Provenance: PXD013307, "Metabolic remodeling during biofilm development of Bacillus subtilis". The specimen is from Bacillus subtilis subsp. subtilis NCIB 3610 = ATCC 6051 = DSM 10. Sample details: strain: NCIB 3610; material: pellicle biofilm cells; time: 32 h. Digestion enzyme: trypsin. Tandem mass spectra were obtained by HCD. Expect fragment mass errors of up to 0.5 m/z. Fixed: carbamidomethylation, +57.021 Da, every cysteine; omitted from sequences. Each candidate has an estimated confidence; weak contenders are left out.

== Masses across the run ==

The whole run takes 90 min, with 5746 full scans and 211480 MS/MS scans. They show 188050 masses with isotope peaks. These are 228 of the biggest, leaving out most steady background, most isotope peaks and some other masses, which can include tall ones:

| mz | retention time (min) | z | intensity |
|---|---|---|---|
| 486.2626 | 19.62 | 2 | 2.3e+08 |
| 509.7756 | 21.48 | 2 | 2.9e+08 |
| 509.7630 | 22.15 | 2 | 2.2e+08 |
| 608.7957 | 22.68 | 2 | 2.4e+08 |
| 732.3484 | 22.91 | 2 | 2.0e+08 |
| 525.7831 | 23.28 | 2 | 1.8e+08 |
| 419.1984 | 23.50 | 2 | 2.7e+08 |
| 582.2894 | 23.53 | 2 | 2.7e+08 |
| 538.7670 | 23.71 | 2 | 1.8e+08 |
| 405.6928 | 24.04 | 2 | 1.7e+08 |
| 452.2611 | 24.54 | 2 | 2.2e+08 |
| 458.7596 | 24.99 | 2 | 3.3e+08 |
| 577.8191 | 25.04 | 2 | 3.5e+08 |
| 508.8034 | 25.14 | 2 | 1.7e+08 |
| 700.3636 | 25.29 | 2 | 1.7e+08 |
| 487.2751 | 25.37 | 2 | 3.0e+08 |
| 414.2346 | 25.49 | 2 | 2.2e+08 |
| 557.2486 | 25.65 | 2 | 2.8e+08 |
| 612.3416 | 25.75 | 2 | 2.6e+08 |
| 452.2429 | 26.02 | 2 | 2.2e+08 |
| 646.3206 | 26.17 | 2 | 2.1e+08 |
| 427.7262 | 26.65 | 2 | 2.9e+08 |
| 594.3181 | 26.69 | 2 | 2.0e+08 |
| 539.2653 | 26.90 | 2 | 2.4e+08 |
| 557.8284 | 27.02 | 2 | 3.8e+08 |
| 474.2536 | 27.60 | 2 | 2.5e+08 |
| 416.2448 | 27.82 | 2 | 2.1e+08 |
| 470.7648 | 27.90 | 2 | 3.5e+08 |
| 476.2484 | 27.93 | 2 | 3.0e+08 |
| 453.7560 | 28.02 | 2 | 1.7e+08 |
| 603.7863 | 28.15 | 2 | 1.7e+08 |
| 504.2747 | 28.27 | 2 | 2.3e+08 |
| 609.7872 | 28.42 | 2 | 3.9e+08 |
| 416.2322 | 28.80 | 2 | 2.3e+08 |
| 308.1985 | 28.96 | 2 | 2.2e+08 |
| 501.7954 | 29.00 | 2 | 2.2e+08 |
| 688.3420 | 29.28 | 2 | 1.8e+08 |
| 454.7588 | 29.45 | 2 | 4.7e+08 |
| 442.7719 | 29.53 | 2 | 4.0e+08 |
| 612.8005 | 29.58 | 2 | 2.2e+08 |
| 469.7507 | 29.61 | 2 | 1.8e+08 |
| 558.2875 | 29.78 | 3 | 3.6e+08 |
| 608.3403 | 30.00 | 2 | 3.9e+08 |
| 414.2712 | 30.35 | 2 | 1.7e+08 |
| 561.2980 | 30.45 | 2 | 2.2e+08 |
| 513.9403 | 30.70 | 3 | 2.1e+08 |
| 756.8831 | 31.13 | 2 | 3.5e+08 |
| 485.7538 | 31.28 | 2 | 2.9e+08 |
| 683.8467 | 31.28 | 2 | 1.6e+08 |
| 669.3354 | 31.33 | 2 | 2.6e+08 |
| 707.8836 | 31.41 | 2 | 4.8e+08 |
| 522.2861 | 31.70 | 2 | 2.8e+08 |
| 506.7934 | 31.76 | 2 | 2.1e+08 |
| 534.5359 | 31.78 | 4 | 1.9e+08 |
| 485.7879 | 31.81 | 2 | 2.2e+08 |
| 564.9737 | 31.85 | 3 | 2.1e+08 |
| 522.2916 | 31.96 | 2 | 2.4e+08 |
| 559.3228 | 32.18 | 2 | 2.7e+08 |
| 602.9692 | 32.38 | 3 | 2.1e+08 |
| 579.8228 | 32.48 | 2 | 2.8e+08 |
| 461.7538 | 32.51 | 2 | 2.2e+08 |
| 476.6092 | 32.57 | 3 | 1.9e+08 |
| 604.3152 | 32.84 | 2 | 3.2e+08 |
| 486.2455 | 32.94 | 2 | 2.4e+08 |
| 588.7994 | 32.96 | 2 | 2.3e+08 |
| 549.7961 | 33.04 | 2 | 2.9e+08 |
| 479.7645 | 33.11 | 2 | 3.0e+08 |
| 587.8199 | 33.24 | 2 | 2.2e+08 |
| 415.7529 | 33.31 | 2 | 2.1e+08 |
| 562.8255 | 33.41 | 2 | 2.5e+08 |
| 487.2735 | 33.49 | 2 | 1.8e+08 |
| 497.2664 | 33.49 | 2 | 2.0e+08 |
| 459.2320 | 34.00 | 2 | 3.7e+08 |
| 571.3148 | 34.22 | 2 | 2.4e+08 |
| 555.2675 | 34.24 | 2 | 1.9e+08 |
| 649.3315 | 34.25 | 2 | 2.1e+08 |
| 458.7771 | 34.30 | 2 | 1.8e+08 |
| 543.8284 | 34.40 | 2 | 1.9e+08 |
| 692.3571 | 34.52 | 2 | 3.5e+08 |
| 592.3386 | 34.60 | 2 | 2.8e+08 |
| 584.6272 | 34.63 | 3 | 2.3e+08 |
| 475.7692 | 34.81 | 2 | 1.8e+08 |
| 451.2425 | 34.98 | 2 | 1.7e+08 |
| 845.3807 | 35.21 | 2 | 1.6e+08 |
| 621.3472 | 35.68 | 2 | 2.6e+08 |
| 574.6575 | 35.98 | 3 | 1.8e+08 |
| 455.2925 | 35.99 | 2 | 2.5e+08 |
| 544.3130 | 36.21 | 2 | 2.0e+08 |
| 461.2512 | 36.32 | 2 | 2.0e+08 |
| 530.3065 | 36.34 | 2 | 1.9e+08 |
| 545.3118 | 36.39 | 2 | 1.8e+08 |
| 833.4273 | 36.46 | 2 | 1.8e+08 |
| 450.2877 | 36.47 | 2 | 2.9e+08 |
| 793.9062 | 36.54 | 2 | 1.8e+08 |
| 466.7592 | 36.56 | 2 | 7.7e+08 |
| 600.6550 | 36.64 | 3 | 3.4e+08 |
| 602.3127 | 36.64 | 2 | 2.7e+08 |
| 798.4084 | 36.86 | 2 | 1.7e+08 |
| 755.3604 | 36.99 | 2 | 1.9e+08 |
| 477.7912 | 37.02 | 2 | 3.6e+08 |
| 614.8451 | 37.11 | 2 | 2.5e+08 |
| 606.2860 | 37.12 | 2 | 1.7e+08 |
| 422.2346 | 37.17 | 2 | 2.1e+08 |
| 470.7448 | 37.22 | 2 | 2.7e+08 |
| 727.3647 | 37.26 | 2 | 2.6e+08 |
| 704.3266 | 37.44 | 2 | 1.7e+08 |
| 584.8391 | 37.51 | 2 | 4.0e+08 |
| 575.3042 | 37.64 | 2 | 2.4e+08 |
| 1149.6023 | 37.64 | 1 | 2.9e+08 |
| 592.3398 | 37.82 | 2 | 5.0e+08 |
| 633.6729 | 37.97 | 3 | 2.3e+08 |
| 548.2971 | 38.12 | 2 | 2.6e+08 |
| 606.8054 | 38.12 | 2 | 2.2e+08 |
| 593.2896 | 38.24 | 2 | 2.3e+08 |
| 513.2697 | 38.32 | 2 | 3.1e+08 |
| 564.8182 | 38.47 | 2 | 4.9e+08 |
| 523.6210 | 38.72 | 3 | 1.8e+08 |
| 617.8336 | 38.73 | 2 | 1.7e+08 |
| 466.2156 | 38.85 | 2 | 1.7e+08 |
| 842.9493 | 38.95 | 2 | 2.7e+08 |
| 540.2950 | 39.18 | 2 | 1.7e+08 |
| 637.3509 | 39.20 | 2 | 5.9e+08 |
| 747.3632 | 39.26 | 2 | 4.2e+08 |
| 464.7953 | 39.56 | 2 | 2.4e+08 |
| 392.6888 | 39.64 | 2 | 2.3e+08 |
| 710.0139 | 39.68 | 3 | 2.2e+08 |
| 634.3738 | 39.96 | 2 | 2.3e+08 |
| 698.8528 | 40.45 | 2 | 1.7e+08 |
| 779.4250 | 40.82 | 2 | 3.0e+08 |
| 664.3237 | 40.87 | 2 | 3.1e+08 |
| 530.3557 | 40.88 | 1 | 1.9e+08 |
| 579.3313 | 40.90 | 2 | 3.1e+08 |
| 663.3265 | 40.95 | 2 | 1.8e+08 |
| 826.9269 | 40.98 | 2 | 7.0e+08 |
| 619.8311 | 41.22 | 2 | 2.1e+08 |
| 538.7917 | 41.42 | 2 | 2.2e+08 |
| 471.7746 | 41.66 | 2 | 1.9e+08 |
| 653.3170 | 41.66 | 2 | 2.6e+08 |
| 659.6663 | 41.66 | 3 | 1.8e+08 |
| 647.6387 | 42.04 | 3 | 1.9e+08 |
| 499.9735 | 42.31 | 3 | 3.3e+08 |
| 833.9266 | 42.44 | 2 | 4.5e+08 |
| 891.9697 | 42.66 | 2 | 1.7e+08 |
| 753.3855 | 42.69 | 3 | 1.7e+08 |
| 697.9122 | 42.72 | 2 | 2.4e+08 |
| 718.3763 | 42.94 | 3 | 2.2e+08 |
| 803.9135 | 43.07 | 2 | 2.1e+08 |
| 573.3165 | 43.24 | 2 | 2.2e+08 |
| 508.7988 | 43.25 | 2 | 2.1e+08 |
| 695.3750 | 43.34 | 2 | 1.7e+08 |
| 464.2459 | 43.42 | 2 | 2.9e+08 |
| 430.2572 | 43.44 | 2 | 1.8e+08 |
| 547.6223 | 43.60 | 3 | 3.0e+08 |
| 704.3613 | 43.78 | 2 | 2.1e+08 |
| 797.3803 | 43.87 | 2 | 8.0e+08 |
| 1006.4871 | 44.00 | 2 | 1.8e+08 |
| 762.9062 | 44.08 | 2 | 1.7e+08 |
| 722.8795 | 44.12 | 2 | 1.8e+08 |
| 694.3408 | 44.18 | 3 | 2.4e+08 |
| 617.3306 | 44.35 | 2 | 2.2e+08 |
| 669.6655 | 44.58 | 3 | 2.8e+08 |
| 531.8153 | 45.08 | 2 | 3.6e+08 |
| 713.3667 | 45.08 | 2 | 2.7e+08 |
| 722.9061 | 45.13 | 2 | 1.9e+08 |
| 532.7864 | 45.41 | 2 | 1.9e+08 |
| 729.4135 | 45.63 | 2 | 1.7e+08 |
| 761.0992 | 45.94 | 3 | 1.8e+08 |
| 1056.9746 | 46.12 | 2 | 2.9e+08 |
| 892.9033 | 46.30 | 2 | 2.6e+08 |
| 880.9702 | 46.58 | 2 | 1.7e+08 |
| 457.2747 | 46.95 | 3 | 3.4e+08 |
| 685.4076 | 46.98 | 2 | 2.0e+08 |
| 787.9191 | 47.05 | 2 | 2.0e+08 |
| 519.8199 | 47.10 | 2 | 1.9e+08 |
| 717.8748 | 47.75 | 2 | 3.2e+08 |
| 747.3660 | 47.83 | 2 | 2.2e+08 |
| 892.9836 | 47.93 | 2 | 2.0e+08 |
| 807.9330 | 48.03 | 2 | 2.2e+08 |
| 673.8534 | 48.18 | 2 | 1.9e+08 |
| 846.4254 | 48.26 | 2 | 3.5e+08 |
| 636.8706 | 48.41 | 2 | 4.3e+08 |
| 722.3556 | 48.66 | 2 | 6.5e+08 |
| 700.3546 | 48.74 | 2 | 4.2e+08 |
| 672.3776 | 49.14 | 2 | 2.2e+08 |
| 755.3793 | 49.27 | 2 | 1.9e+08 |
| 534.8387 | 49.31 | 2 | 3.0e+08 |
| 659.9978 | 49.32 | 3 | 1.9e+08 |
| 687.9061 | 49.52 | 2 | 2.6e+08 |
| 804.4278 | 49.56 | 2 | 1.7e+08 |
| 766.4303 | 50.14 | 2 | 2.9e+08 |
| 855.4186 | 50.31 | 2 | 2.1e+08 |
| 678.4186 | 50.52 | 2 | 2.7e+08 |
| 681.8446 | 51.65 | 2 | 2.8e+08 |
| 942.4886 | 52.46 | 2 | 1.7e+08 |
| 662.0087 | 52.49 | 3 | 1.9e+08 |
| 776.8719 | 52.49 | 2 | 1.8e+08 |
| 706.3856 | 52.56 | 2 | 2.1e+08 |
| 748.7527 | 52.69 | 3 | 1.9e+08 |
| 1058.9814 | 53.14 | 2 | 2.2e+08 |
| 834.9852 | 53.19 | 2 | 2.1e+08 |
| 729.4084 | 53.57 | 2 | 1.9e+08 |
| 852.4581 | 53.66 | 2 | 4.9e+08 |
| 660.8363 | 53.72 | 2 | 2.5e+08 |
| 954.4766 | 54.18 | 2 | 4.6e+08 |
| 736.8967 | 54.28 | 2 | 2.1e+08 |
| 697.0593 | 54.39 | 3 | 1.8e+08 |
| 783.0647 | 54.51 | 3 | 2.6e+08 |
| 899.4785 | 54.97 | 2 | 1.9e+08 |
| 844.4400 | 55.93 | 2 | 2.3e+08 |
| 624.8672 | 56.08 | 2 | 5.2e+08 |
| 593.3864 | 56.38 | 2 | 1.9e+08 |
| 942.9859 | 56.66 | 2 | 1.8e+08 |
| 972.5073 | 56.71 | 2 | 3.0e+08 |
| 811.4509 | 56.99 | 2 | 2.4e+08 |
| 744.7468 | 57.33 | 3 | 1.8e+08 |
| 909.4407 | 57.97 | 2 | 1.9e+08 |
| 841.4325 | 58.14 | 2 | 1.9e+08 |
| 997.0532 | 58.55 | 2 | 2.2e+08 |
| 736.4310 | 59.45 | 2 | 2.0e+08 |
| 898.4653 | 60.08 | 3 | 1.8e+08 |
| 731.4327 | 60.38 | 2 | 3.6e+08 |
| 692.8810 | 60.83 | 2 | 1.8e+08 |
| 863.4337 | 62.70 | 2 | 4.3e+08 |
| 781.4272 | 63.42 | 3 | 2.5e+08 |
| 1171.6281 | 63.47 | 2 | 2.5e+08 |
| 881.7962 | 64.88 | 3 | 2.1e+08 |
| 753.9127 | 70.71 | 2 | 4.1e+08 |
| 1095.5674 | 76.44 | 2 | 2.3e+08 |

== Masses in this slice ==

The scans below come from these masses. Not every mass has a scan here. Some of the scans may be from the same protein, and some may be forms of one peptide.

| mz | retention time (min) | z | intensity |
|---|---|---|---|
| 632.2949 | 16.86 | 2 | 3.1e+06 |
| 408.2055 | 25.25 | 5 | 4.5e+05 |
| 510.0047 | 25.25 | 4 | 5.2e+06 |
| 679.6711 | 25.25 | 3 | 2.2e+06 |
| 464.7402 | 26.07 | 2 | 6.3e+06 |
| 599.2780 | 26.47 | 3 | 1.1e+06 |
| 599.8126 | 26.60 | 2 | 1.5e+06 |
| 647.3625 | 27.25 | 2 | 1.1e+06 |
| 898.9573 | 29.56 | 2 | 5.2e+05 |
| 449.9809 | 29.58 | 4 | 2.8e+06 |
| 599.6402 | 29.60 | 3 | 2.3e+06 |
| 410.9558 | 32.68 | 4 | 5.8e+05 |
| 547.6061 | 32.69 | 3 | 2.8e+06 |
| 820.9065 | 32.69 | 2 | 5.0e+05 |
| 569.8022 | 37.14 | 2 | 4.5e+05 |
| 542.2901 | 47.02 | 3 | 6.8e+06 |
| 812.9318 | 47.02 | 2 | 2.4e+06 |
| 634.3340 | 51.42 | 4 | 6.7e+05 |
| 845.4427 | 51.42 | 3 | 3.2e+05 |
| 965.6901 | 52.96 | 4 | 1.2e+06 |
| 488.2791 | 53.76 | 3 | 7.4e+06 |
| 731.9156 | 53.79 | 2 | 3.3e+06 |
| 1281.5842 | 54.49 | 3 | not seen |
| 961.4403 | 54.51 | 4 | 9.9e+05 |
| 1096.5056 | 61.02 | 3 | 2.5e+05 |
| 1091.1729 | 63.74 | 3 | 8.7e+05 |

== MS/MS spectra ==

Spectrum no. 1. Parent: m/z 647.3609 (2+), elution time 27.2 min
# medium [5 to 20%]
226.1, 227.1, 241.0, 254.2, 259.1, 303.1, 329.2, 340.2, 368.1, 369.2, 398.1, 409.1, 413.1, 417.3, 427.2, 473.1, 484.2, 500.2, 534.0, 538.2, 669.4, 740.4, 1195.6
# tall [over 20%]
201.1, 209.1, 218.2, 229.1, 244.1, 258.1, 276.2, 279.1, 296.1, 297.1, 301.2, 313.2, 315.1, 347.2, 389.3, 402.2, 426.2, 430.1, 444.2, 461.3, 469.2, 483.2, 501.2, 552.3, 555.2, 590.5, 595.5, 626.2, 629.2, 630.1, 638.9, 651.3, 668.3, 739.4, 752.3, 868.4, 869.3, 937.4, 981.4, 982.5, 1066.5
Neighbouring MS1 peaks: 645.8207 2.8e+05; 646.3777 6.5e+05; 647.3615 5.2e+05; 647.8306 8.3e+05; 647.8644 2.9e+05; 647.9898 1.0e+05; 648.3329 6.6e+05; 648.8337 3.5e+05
Peptide: no reliable match

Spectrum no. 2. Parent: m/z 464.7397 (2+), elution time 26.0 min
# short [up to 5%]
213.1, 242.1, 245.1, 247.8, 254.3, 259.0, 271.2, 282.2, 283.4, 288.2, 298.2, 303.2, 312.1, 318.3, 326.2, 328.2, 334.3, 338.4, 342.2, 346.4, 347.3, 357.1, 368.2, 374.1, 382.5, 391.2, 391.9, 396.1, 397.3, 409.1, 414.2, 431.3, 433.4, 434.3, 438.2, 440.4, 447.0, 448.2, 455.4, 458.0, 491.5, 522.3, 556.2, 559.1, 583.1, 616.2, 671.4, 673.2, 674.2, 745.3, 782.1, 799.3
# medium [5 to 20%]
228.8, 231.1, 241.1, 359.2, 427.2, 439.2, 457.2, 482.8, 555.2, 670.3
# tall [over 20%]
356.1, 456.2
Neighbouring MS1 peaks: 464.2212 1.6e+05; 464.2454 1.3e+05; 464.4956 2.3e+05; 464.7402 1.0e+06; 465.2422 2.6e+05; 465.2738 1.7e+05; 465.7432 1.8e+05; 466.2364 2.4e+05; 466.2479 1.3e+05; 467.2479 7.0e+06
Peptide: EEDVPAIR, 99%
From: 5-amino-6-(5-phospho-D-ribitylamino)uracil phosphatase YitU (yitU, P70947)
Annotated peaks: 228.8 -> y4^2 | 231.1 -> a2 | 241.1 -> b2-H2O | 259.0 -> b2 | 271.2 -> y2-NH3 | 288.2 -> y2 | 356.1 -> b3-H2O | 359.2 -> y3 | 374.1 -> b3 | 439.2 -> y4-NH3 | 456.2 -> y4 | 457.2 -> y4 iso1 | 555.2 -> y5 | 556.2 -> y5 iso1 | 670.3 -> y6 | 671.4 -> y6 iso1

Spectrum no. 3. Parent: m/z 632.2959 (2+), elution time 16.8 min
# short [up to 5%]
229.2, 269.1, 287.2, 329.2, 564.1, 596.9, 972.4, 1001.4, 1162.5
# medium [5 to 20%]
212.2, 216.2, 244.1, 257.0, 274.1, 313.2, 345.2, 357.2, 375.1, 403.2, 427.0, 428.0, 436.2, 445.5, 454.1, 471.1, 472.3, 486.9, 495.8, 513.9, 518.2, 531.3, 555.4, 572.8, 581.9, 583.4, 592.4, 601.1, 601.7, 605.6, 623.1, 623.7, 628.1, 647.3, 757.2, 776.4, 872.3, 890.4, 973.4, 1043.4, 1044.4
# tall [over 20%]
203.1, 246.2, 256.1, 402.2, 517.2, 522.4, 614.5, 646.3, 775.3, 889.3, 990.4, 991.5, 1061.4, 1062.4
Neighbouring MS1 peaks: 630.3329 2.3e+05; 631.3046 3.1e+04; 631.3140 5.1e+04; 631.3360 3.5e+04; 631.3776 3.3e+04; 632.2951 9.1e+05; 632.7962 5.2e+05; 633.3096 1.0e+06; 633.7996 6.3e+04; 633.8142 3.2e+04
Peptide: TTATNEEDGVAR, 99%
From: 5-amino-6-(5-phospho-D-ribitylamino)uracil phosphatase YitU (yitU, P70947)
Annotated peaks: 203.1 -> b2 | 229.2 -> y2-NH3 | 246.2 -> y2 or a3 | 256.1 -> b3-H2O | 274.1 -> b3 | 345.2 -> y3 | 357.2 -> b4-H2O | 375.1 -> b4 | 402.2 -> y4 | 403.2 -> y4 iso1 | 436.2 -> y8-H2O^2 | 471.1 -> b5-H2O | 495.8 -> y9^2 | 517.2 -> y5 | 518.2 -> y5 iso1 | 522.4 -> y10-H2O^2 | 531.3 -> y10^2 | 572.8 -> y11-H2O^2 | 581.9 -> y11^2 | 623.1 -> precursor-H2O^2 | 646.3 -> y6 | 647.3 -> y6 iso1 | 757.2 -> y7-H2O | 775.3 -> y7 | 776.4 -> y7 iso1 | 872.3 -> y8-NH3 | 889.3 -> y8 | 890.4 -> y8 iso1 | 972.4 -> y9-H2O | 973.4 -> y9-NH3 | 990.4 -> y9 | 991.5 -> y9 iso1 | 1001.4 -> b10-NH3 | 1043.4 -> y10-H2O | 1044.4 -> y10-NH3 | 1061.4 -> y10 | 1062.4 -> y10 iso1 | 1162.5 -> y11

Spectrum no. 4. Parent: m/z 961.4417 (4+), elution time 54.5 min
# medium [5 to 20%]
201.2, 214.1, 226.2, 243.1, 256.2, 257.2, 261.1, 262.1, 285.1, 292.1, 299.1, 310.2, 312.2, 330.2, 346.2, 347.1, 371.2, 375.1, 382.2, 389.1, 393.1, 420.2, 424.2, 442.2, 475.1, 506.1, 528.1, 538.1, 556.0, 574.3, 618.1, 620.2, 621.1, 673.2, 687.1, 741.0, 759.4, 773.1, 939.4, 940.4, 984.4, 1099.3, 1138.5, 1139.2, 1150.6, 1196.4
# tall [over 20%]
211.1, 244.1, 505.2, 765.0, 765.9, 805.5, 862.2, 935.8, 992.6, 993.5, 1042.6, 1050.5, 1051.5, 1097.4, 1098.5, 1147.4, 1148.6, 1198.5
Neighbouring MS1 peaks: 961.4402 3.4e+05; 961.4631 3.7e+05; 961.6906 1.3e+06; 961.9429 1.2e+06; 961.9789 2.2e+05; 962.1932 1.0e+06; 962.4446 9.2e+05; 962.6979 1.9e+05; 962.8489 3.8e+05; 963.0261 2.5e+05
Peptide: SSSMYYQQMELTTPIVNFNGAFVHHPQDDSWGR, 90%
From: 5-amino-6-(5-phospho-D-ribitylamino)uracil phosphatase YitU (yitU, P70947)
Annotated peaks: 262.1 -> b3 | 393.1 -> b4 | 505.2 -> y4 | 506.1 -> y4 iso1 | 528.1 -> a5 | 538.1 -> b5-H2O | 556.0 -> b5 | 620.2 -> y5 | 935.8 -> y16^2 | 992.6 -> y17^2 | 1097.4 -> y9 | 1147.4 -> y20^2

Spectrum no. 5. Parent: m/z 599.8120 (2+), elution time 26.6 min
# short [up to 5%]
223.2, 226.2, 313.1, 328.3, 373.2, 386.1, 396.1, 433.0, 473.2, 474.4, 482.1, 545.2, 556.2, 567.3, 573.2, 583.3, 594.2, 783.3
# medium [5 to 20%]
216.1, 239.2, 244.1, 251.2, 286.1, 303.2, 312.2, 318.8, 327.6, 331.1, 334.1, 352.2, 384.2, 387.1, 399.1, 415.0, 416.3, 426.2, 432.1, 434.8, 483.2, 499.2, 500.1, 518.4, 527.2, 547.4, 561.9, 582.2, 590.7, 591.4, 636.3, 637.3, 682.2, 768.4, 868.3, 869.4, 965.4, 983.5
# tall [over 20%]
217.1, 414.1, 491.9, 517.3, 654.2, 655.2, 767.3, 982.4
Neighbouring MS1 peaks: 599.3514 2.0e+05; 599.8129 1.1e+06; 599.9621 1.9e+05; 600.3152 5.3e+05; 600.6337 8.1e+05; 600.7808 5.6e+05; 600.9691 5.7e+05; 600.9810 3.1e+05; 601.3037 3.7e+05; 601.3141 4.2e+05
Peptide: SENTLHTIQR, 99%
From: 5-amino-6-(5-phospho-D-ribitylamino)uracil phosphatase YitU (yitU, P70947)
Annotated peaks: 217.1 -> b2 | 286.1 -> y2-NH3 | 303.2 -> y2 | 318.8 -> y5-H2O^2 | 327.6 -> y5^2 | 331.1 -> b3 | 399.1 -> y3-NH3 | 414.1 -> b4-H2O | 416.3 -> y3 | 432.1 -> b4 | 433.0 -> b4 iso1 | 434.8 -> y7^2 | 491.9 -> y8^2 | 499.2 -> y4-H2O | 517.3 -> y4 | 518.4 -> y4 iso1 | 527.2 -> b5-H2O | 545.2 -> b5 | 590.7 -> precursor-H2O^2 | 636.3 -> y5-H2O | 654.2 -> y5 | 655.2 -> y5 iso1 | 682.2 -> b6 | 767.3 -> y6 | 768.4 -> y6 iso1 | 783.3 -> b7 | 868.3 -> y7 | 869.4 -> y7 iso1 | 965.4 -> y8-NH3 | 982.4 -> y8 | 983.5 -> y8 iso1

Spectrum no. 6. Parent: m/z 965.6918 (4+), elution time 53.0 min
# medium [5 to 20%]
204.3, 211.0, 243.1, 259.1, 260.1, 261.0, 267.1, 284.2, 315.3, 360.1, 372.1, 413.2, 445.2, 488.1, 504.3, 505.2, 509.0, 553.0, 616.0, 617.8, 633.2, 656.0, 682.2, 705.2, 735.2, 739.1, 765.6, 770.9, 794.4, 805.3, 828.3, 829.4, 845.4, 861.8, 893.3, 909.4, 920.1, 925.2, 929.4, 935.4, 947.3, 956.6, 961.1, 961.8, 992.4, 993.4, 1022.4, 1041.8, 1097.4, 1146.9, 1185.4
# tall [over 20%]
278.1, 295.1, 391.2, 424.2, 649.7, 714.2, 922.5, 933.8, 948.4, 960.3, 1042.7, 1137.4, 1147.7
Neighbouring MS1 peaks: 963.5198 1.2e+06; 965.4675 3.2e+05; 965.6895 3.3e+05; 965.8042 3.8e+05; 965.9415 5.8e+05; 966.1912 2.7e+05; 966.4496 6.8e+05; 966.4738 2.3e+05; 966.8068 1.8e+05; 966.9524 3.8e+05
Peptide: SSSM(ox)YYQQMELTTPIVNFNGAFVHHPQDDSWGR selected as M+1, 55%; else SSSMYYQQM(ox)ELTTPIVNFNGAFVHHPQDDSWGR selected as M+1, 30%
The peaks do not settle the modification site.
From: 5-amino-6-(5-phospho-D-ribitylamino)uracil phosphatase YitU (yitU, P70947)
Annotated peaks, assuming the first: 391.2 -> b4-H2O | 735.2 -> y6 or b6 | 845.4 -> b7-H2O or y7-H2O | 935.4 -> y16^2 | 960.3 -> y8 | 992.4 -> y17^2 | 1097.4 -> y9

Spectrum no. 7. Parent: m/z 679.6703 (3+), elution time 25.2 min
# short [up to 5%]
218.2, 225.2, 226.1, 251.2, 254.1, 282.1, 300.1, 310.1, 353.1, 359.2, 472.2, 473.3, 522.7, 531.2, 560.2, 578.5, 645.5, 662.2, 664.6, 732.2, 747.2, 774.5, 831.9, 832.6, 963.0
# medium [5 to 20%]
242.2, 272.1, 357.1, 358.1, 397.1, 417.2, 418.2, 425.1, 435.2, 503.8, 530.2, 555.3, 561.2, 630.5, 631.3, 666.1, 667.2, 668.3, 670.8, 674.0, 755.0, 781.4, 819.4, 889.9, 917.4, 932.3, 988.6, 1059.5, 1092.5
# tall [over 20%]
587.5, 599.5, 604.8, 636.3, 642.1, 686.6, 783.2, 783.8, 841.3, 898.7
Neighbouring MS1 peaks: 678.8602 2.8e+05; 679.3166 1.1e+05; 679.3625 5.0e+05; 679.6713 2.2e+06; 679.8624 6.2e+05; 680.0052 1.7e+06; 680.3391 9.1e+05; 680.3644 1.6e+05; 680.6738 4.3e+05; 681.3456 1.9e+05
Peptide: LKDDGHYVCISTGRPYR, 99%
From: 5-amino-6-(5-phospho-D-ribitylamino)uracil phosphatase YitU (yitU, P70947)
Annotated peaks: 225.2 -> b2-NH3 | 242.2 -> b2 | 357.1 -> b3 | 417.2 -> y3-H2O | 435.2 -> y3 | 472.2 -> b4 | 503.8 -> y12^3 | 555.3 -> y9^2 | 561.2 -> y14^3 | 599.5 -> y15^3 | 604.8 -> y10^2 | 631.3 -> y5-NH3 | 642.1 -> y16^3 | 674.0 -> precursor-H2O^3 | 686.6 -> y11^2 | 755.0 -> y12^2 | 783.8 -> y13^2 | 819.4 -> y7-NH3 | 841.3 -> y14^2 | 889.9 -> y15-NH3^2 or y15-H2O^2 | 898.7 -> y15^2

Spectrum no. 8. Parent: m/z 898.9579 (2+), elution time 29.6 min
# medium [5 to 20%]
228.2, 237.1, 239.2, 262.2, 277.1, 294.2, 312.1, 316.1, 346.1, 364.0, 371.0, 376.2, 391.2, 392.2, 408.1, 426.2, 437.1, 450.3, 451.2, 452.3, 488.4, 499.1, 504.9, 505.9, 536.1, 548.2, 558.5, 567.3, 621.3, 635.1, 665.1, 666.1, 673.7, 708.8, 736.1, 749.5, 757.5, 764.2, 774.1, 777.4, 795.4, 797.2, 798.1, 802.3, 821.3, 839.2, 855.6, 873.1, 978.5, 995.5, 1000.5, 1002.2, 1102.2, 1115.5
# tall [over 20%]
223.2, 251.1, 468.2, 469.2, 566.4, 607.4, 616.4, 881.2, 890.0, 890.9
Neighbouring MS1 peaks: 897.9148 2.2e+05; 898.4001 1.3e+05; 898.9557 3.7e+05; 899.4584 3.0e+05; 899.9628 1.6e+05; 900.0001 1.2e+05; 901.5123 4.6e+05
Peptide: SYLSDVHAEVIDHRR, 95%
From: 5-amino-6-(5-phospho-D-ribitylamino)uracil phosphatase YitU (yitU, P70947)
Annotated peaks: 223.2 -> a2 | 251.1 -> b2 | 346.1 -> b3-H2O | 364.0 -> b3 | 437.1 -> b8^2 | 450.3 -> y3-H2O | 451.2 -> b4 | 452.3 -> b4 iso1 | 468.2 -> y3 | 469.2 -> y3 iso1 | 548.2 -> b5-H2O | 607.4 -> y10-H2O^2 | 616.4 -> y10^2 | 673.7 -> y11^2 | 774.1 -> y13^2 | 777.4 -> y6-H2O | 795.4 -> y6 | 802.3 -> b7 | 855.6 -> y14^2 | 890.0 -> precursor-H2O^2 | 978.5 -> y8-NH3 | 995.5 -> y8

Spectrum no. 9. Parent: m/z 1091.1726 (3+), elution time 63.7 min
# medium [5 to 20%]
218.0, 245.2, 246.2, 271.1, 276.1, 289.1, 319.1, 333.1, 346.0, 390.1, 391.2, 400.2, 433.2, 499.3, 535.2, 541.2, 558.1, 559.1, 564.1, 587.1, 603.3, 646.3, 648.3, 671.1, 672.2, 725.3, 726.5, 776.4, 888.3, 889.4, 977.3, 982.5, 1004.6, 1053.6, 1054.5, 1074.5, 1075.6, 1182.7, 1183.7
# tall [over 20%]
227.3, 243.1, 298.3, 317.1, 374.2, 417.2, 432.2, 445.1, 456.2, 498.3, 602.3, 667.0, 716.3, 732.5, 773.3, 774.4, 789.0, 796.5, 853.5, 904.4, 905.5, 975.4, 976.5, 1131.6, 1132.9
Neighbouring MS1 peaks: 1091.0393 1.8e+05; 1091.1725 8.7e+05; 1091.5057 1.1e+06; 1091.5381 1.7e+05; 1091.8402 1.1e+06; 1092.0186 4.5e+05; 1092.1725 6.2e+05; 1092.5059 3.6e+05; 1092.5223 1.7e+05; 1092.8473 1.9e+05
Peptide: IIAFGDEDNDLEMLEFAGCGVAMGNGIDAVK, 90%
From: 5-amino-6-(5-phospho-D-ribitylamino)uracil phosphatase YitU (yitU, P70947)
Annotated peaks: 227.3 -> b2 | 246.2 -> y2 | 298.3 -> b3 | 317.1 -> y3 | 417.2 -> a4 | 432.2 -> y4 | 433.2 -> y4 iso1 | 602.3 -> y6 | 603.3 -> y6 iso1 | 646.3 -> y13^2 | 667.0 -> b12^2 | 716.3 -> y7 | 773.3 -> y8 | 774.4 -> y8 iso1 | 789.0 -> b14^2 | 853.5 -> b15^2 | 904.4 -> y9 | 905.5 -> y9 iso1 | 975.4 -> y10 or b9 | 1074.5 -> y11 | 1131.6 -> y12

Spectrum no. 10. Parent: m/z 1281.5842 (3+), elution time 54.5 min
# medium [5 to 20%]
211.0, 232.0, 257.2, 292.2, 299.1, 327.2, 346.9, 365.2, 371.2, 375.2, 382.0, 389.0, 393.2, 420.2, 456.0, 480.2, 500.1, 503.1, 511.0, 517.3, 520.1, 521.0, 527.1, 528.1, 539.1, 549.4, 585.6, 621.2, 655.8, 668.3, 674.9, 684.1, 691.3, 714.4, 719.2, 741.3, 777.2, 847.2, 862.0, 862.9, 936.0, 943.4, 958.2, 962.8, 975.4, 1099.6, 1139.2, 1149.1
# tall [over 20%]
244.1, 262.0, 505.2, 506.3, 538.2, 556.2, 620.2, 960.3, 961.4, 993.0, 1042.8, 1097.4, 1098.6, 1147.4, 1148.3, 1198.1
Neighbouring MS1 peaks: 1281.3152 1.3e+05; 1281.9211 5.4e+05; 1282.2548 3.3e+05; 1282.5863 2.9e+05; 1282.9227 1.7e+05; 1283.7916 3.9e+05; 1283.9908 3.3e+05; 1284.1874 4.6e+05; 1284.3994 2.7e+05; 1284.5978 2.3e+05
The same neutral mass as scan 4, in a different charge state and at about the same time. Recurring here: scan 4's b3, b4, b5, y4, y5, y9 and y20^2.
Peptide: SSSMYYQQMELTTPIVNFNGAFVHHPQDDSWGR, 99%
From: 5-amino-6-(5-phospho-D-ribitylamino)uracil phosphatase YitU (yitU, P70947)
Annotated peaks: 232.0 -> y2 | 244.1 -> b3-H2O | 262.0 -> b3 | 393.2 -> b4 | 505.2 -> y4 | 506.3 -> y4 iso1 | 538.2 -> b5-H2O | 539.1 -> b5-H2O iso1 | 549.4 -> y9^2 | 556.2 -> b5 | 620.2 -> y5 | 621.2 -> y5 iso1 | 719.2 -> b6 | 847.2 -> b7 | 862.0 -> y15^2 | 943.4 -> y8-NH3 | 958.2 -> b8-NH3 | 960.3 -> y8 | 961.4 -> y8 iso1 | 975.4 -> b8 | 1097.4 -> y9 | 1147.4 -> y20^2 | 1198.1 -> y21^2

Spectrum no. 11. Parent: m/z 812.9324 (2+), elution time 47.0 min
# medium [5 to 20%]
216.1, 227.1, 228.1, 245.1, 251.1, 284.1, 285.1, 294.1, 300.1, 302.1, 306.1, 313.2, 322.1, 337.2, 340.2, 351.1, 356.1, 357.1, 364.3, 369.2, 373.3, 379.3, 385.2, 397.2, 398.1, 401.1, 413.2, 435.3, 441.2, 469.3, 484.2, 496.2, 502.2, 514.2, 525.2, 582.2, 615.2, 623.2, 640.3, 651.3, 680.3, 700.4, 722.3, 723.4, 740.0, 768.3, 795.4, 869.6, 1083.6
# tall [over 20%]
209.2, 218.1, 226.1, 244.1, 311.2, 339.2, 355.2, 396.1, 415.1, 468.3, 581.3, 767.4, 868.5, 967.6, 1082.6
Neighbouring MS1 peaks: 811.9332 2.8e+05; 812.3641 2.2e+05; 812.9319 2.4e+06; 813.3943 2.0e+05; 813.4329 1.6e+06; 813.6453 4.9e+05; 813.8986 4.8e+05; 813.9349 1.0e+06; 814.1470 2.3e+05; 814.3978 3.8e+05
Peptide: ENLGEDVTSVLIHAK, 99%
From: 5-amino-6-(5-phospho-D-ribitylamino)uracil phosphatase YitU (yitU, P70947)
Annotated peaks: 216.1 -> a2 | 218.1 -> y2 | 226.1 -> b2-H2O | 244.1 -> b2 | 337.2 -> y3-H2O | 339.2 -> b3-H2O | 355.2 -> y3 | 356.1 -> y3 iso1 | 357.1 -> b3 | 396.1 -> b4-H2O | 468.3 -> y4 | 469.3 -> y4 iso1 | 484.2 -> y9^2 | 525.2 -> b5-H2O | 581.3 -> y5 | 582.2 -> y5 iso1 | 640.3 -> b6-H2O | 680.3 -> y6 | 767.4 -> y7 | 768.3 -> y7 iso1 | 868.5 -> y8 | 869.6 -> y8 iso1 | 967.6 -> y9 | 1082.6 -> y10 | 1083.6 -> y10 iso1

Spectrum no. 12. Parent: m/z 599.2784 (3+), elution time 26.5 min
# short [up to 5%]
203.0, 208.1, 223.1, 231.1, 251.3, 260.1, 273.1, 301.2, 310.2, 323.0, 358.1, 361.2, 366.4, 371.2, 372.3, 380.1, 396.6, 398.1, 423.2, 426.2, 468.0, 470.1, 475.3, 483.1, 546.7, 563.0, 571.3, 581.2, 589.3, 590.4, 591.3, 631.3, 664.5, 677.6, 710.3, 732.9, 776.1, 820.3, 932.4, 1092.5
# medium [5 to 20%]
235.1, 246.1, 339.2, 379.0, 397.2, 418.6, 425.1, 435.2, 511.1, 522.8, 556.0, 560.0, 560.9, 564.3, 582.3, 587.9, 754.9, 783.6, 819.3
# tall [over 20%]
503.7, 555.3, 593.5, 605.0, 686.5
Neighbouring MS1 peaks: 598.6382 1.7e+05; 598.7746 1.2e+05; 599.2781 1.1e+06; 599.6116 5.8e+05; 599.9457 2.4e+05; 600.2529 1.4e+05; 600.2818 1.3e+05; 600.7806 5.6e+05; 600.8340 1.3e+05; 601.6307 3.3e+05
Compared with scan 7, the neutral mass is about 241.18 Da lighter. The peaks in common include that scan's y3, y9^2, y10^2, y11^2, y12^2, y12^3, y13^2 and y14^3. Shifted by that mass: scan 7's b4 to 231.1 (b2 here).
Peptide: DDGHYVCISTGRPYR, 99%
From: 5-amino-6-(5-phospho-D-ribitylamino)uracil phosphatase YitU (yitU, P70947)
Annotated peaks: 203.0 -> a2 | 231.1 -> b2 | 260.1 -> a3 | 397.2 -> a4 | 418.6 -> y7^2 | 425.1 -> b4 | 426.2 -> b4 iso1 | 435.2 -> y3 | 475.3 -> y8^2 | 503.7 -> y12^3 | 522.8 -> y13^3 | 555.3 -> y9^2 | 560.9 -> y14^3 | 593.5 -> precursor-H2O^3 | 605.0 -> y10^2 | 686.5 -> y11^2 | 754.9 -> y12^2 | 783.6 -> y13^2 | 819.3 -> y7-NH3 or a7

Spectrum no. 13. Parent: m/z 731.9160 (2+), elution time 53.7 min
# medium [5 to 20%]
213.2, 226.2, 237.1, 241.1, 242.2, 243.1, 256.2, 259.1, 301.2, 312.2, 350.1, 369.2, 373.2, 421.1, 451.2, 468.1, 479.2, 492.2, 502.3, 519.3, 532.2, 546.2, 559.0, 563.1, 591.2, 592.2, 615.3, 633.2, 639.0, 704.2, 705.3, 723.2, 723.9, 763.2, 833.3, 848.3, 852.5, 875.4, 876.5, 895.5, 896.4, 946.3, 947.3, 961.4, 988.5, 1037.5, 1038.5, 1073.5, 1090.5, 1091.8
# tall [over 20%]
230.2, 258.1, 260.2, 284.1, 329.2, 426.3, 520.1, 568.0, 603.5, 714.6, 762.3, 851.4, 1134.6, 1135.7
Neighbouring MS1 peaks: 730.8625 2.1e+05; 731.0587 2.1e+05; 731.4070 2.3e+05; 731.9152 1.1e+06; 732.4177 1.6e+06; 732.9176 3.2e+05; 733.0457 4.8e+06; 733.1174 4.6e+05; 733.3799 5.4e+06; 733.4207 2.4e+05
Peptide: WAAPWHVIEIIK, 99%
From: 5-amino-6-(5-phospho-D-ribitylamino)uracil phosphatase YitU (yitU, P70947)
Annotated peaks: 230.2 -> a2 | 258.1 -> b2 | 260.2 -> y2 | 301.2 -> a3 | 329.2 -> b3 | 373.2 -> y3 | 426.3 -> b4 or y7^2 | 502.3 -> y4 | 519.3 -> y8^2 | 568.0 -> y9^2 | 603.5 -> y10^2 | 615.3 -> y5 | 639.0 -> y11^2 | 714.6 -> y6 | 723.2 -> precursor-H2O^2 | 848.3 -> b7 | 851.4 -> y7 | 852.5 -> y7 iso1 | 961.4 -> b8 | 1037.5 -> y8 | 1090.5 -> b9 | 1134.6 -> y9 | 1135.7 -> y9 iso1

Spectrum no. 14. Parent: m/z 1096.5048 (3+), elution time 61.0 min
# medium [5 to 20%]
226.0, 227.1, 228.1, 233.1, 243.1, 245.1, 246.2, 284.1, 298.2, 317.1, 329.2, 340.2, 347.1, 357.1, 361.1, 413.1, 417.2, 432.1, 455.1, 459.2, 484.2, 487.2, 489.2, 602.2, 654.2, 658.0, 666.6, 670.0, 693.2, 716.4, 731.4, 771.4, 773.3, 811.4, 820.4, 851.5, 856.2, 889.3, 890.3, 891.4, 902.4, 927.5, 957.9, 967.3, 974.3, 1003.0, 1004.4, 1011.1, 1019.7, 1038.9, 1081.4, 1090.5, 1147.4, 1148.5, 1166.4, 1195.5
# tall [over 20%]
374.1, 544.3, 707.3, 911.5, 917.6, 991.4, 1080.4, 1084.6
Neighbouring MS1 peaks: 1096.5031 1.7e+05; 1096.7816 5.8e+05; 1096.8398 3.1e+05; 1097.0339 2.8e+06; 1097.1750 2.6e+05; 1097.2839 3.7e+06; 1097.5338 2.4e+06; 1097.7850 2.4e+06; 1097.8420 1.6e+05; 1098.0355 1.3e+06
Compared with scan 9, the neutral mass is about 16.00 Da heavier. Recurring here: scan 9's b2, b3, y2, y3, y4, y7 and y8. Shifted by that mass: scan 9's y11 to 1090.5, y12 to 1147.4.
Peptide: IIAFGDEDNDLEMLEFAGCGVAM(ox)GNGIDAVK, 90%
From: 5-amino-6-(5-phospho-D-ribitylamino)uracil phosphatase YitU (yitU, P70947)
Annotated peaks: 227.1 -> b2 | 246.2 -> y2 | 298.2 -> b3 | 317.1 -> y3 | 417.2 -> a4 | 432.1 -> y4 | 484.2 -> b5-H2O | 602.2 -> y6 or b11^2 | 716.4 -> y7 | 773.3 -> y8 | 856.2 -> y17^2 | 974.3 -> y10-NH3 | 991.4 -> y10 | 1090.5 -> y11 | 1147.4 -> y12

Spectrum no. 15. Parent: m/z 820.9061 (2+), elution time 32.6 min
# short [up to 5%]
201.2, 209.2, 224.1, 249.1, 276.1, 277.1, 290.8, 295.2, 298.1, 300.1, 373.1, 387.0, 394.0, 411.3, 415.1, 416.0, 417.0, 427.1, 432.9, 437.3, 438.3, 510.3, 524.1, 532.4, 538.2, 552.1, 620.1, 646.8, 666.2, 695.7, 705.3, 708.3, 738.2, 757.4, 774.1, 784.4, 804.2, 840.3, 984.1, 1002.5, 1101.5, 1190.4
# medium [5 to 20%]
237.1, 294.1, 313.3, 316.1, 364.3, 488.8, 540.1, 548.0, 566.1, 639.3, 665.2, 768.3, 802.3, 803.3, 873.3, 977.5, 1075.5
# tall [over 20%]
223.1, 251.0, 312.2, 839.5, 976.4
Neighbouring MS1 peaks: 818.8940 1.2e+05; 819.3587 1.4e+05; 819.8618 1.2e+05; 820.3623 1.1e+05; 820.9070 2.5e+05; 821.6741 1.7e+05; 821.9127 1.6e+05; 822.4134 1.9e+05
Against scan 8, the neutral mass is about 156.10 Da lighter. The peaks in common include scan 8's b2 and b7. Moved by the same mass: that scan's y3 to 312.2 (y2 here), y6 to 639.3 (y5 here), y8 to 839.5 (y7 here).
Peptide: SYLSDVHAEVIDHR, 99%
From: 5-amino-6-(5-phospho-D-ribitylamino)uracil phosphatase YitU (yitU, P70947)
Annotated peaks: 223.1 -> a2 | 251.0 -> b2 | 294.1 -> y2-H2O | 312.2 -> y2 | 427.1 -> y3 | 488.8 -> y8^2 | 540.1 -> y4 | 566.1 -> b5 | 639.3 -> y5 | 665.2 -> b6 | 666.2 -> b6 iso1 | 768.3 -> y6 | 784.4 -> b7-H2O | 802.3 -> b7 | 839.5 -> y7 | 873.3 -> b8 | 976.4 -> y8 | 977.5 -> y8 iso1 | 1002.5 -> b9 | 1075.5 -> y9 | 1101.5 -> b10

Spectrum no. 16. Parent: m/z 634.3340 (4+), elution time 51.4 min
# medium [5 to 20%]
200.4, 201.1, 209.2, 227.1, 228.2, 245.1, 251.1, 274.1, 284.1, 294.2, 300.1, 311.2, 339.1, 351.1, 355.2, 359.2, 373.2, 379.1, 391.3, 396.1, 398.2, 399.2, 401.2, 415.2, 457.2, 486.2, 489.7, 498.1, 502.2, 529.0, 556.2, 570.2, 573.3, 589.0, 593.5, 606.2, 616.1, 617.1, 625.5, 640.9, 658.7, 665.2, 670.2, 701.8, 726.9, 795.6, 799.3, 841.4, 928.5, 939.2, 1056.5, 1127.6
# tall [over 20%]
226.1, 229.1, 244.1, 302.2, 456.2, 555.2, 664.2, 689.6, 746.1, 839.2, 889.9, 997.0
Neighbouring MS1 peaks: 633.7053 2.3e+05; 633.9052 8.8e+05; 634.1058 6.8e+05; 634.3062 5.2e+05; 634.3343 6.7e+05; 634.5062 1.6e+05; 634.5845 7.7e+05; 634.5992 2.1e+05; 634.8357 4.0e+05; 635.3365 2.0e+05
Against scan 11, the neutral mass is about 909.46 Da heavier. The peaks in common include that scan's b2. Shifted by that mass, divided by the ion's charge: that scan's y2 to 1127.6 (y10 here), y9^2 to 939.2 (y17^2 here).
Peptide: ENLGEDVTSVLIHAKEEDVPAIR, 99%
From: 5-amino-6-(5-phospho-D-ribitylamino)uracil phosphatase YitU (yitU, P70947)
Annotated peaks: 244.1 -> b2 | 339.1 -> b3-H2O | 359.2 -> y3 | 396.1 -> b4-H2O | 456.2 -> y4 | 457.2 -> y4 iso1 | 555.2 -> y5 | 556.2 -> y5 iso1 | 593.5 -> y16^3 | 670.2 -> y6 | 689.6 -> y12^2 | 726.9 -> y20^3 | 746.1 -> y13^2 | 799.3 -> y7 | 839.2 -> y15^2 | 841.4 -> b8-NH3 | 889.9 -> y16^2 | 928.5 -> y8 | 939.2 -> y17^2 | 997.0 -> y18^2 | 1056.5 -> y9 | 1127.6 -> y10

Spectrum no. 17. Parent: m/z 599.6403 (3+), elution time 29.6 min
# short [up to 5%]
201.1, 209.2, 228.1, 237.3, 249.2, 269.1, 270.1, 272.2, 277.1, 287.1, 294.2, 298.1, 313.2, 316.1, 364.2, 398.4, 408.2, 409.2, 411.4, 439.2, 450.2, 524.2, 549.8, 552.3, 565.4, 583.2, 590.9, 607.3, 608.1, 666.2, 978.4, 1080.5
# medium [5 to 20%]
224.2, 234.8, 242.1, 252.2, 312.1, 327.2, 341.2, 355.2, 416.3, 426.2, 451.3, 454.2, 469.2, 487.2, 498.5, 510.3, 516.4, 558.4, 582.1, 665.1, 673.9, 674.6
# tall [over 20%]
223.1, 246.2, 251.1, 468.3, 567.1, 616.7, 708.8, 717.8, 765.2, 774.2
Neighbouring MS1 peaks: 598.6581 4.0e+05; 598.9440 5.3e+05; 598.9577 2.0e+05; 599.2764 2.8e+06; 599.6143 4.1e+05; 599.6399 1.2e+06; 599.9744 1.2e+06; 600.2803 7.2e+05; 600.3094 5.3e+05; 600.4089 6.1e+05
Same neutral mass as scan 8, in a different charge state and at about the same time. The peaks in common include scan 8's b2, b3, y3, y10^2, y11^2 and y13^2.
Peptide: SYLSDVHAEVIDHRR, 99%
From: 5-amino-6-(5-phospho-D-ribitylamino)uracil phosphatase YitU (yitU, P70947)
Annotated peaks: 223.1 -> a2 | 234.8 -> y3^2 | 251.1 -> b2 | 364.2 -> b3 | 454.2 -> y7-NH3^2 or y7-H2O^2 | 468.3 -> y3 | 469.2 -> y3 iso1 | 498.5 -> y8^2 | 567.1 -> y9^2 | 616.7 -> y10^2 | 673.9 -> y11^2 | 717.8 -> y12^2 | 774.2 -> y13^2

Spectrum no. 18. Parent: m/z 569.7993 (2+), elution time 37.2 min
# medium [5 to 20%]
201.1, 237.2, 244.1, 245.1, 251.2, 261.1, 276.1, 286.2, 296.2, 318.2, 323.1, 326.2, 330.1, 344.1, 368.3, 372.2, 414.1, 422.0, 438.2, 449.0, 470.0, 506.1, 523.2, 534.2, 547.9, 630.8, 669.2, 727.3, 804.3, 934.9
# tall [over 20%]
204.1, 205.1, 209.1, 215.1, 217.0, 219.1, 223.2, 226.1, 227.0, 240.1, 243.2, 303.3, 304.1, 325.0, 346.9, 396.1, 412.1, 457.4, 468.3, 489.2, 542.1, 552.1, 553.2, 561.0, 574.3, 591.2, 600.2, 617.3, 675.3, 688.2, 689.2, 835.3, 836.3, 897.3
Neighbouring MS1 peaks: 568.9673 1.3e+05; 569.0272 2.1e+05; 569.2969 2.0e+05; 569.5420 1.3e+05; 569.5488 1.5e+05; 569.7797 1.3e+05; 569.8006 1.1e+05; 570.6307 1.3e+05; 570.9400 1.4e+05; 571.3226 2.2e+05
Peptide: GFVFAQGEVGK, 99%
From: Uncharacterized protein YitM (yitM, O06748)
Annotated peaks: 204.1 -> y2 | 205.1 -> b2 | 245.1 -> y5^2 | 276.1 -> a3 | 286.2 -> b3-H2O or y3-NH3 | 303.3 -> y3 | 304.1 -> b3 | 489.2 -> y5 | 561.0 -> precursor-H2O^2 | 617.3 -> y6 | 688.2 -> y7 | 689.2 -> y7 iso1 | 835.3 -> y8

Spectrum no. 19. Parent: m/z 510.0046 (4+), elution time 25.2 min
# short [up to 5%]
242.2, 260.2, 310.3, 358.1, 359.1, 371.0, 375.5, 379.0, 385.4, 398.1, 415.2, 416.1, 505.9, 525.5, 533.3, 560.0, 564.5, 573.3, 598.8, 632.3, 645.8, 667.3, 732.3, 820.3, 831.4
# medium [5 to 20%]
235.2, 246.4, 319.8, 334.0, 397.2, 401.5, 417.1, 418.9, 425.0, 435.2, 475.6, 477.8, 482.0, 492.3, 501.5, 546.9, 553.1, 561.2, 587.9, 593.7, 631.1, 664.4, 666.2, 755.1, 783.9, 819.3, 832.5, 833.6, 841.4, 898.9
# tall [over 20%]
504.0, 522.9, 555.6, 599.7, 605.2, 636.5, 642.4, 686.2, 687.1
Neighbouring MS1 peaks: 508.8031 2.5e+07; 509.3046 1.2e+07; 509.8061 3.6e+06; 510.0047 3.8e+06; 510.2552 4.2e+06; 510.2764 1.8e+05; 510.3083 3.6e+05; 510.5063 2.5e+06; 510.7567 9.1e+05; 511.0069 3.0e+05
The same neutral mass as scan 7, at another charge and at about the same time. Recurring here: scan 7's y11^2, y12^2, y12^3, y13^2, y14^3, y15^2, y15^3 and y16^3.
Peptide: LKDDGHYVCISTGRPYR, 99%
From: 5-amino-6-(5-phospho-D-ribitylamino)uracil phosphatase YitU (yitU, P70947)
Annotated peaks: 242.2 -> b2 | 401.5 -> b10^3 | 418.9 -> y7^2 | 435.2 -> y3 | 475.6 -> y8^2 | 504.0 -> y12^3 | 522.9 -> y13^3 | 555.6 -> y9^2 | 561.2 -> y14^3 | 599.7 -> y15^3 | 605.2 -> y10^2 | 642.4 -> y16^3 | 666.2 -> b6 | 667.3 -> b6 iso1 | 686.2 -> y11^2 | 755.1 -> y12^2 | 783.9 -> y13^2 | 841.4 -> y14^2 or b15-H2O^2 | 898.9 -> y15^2

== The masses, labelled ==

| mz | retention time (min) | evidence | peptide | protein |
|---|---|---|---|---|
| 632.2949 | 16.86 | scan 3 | TTATNEEDGVAR | yitU |
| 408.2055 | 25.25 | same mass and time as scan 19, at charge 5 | LKDDGHYVCISTGRPYR | yitU |
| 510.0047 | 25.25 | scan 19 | LKDDGHYVCISTGRPYR | yitU |
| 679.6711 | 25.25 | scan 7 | LKDDGHYVCISTGRPYR | yitU |
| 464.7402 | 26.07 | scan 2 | EEDVPAIR | yitU |
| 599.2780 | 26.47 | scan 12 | DDGHYVCISTGRPYR | yitU |
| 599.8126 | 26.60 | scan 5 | SENTLHTIQR | yitU |
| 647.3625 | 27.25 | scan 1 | not assigned | - |
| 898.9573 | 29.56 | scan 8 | SYLSDVHAEVIDHRR | yitU |
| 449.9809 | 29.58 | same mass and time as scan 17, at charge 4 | SYLSDVHAEVIDHRR | yitU |
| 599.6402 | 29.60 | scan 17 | SYLSDVHAEVIDHRR | yitU |
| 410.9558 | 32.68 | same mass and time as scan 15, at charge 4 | SYLSDVHAEVIDHR | yitU |
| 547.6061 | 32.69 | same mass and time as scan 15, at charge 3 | SYLSDVHAEVIDHR | yitU |
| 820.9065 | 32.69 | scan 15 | SYLSDVHAEVIDHR | yitU |
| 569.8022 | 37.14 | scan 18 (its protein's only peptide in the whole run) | GFVFAQGEVGK | yitM (rests on one peptide) |
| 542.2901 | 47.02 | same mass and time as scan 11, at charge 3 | ENLGEDVTSVLIHAK | yitU |
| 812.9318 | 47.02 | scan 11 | ENLGEDVTSVLIHAK | yitU |
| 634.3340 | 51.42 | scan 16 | ENLGEDVTSVLIHAKEEDVPAIR | yitU |
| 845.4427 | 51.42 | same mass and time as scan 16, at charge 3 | ENLGEDVTSVLIHAKEEDVPAIR | yitU |
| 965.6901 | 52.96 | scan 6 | SSSM(ox)YYQQMELTTPIVNFNGAFVHHPQDDSWGR selected as M+1 (site uncertain) | yitU |
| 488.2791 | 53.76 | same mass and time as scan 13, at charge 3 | WAAPWHVIEIIK | yitU |
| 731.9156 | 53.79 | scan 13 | WAAPWHVIEIIK | yitU |
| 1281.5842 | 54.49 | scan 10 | SSSMYYQQMELTTPIVNFNGAFVHHPQDDSWGR | yitU |
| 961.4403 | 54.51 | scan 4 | SSSMYYQQMELTTPIVNFNGAFVHHPQDDSWGR | yitU |
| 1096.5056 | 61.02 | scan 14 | IIAFGDEDNDLEMLEFAGCGVAM(ox)GNGIDAVK | yitU |
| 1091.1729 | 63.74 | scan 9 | IIAFGDEDNDLEMLEFAGCGVAMGNGIDAVK | yitU |

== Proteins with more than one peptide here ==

- Scans 2, 3, 4, 5, 6, 7, 8, 9, 10, 11, 12, 13, 14, 15, 16, 17 and 19: 12 peptides of 5-amino-6-(5-phospho-D-ribitylamino)uracil phosphatase YitU (yitU, P70947). These scans cover residues 24-83, 143-192, 215-245 and 251-262 of its 270 residues.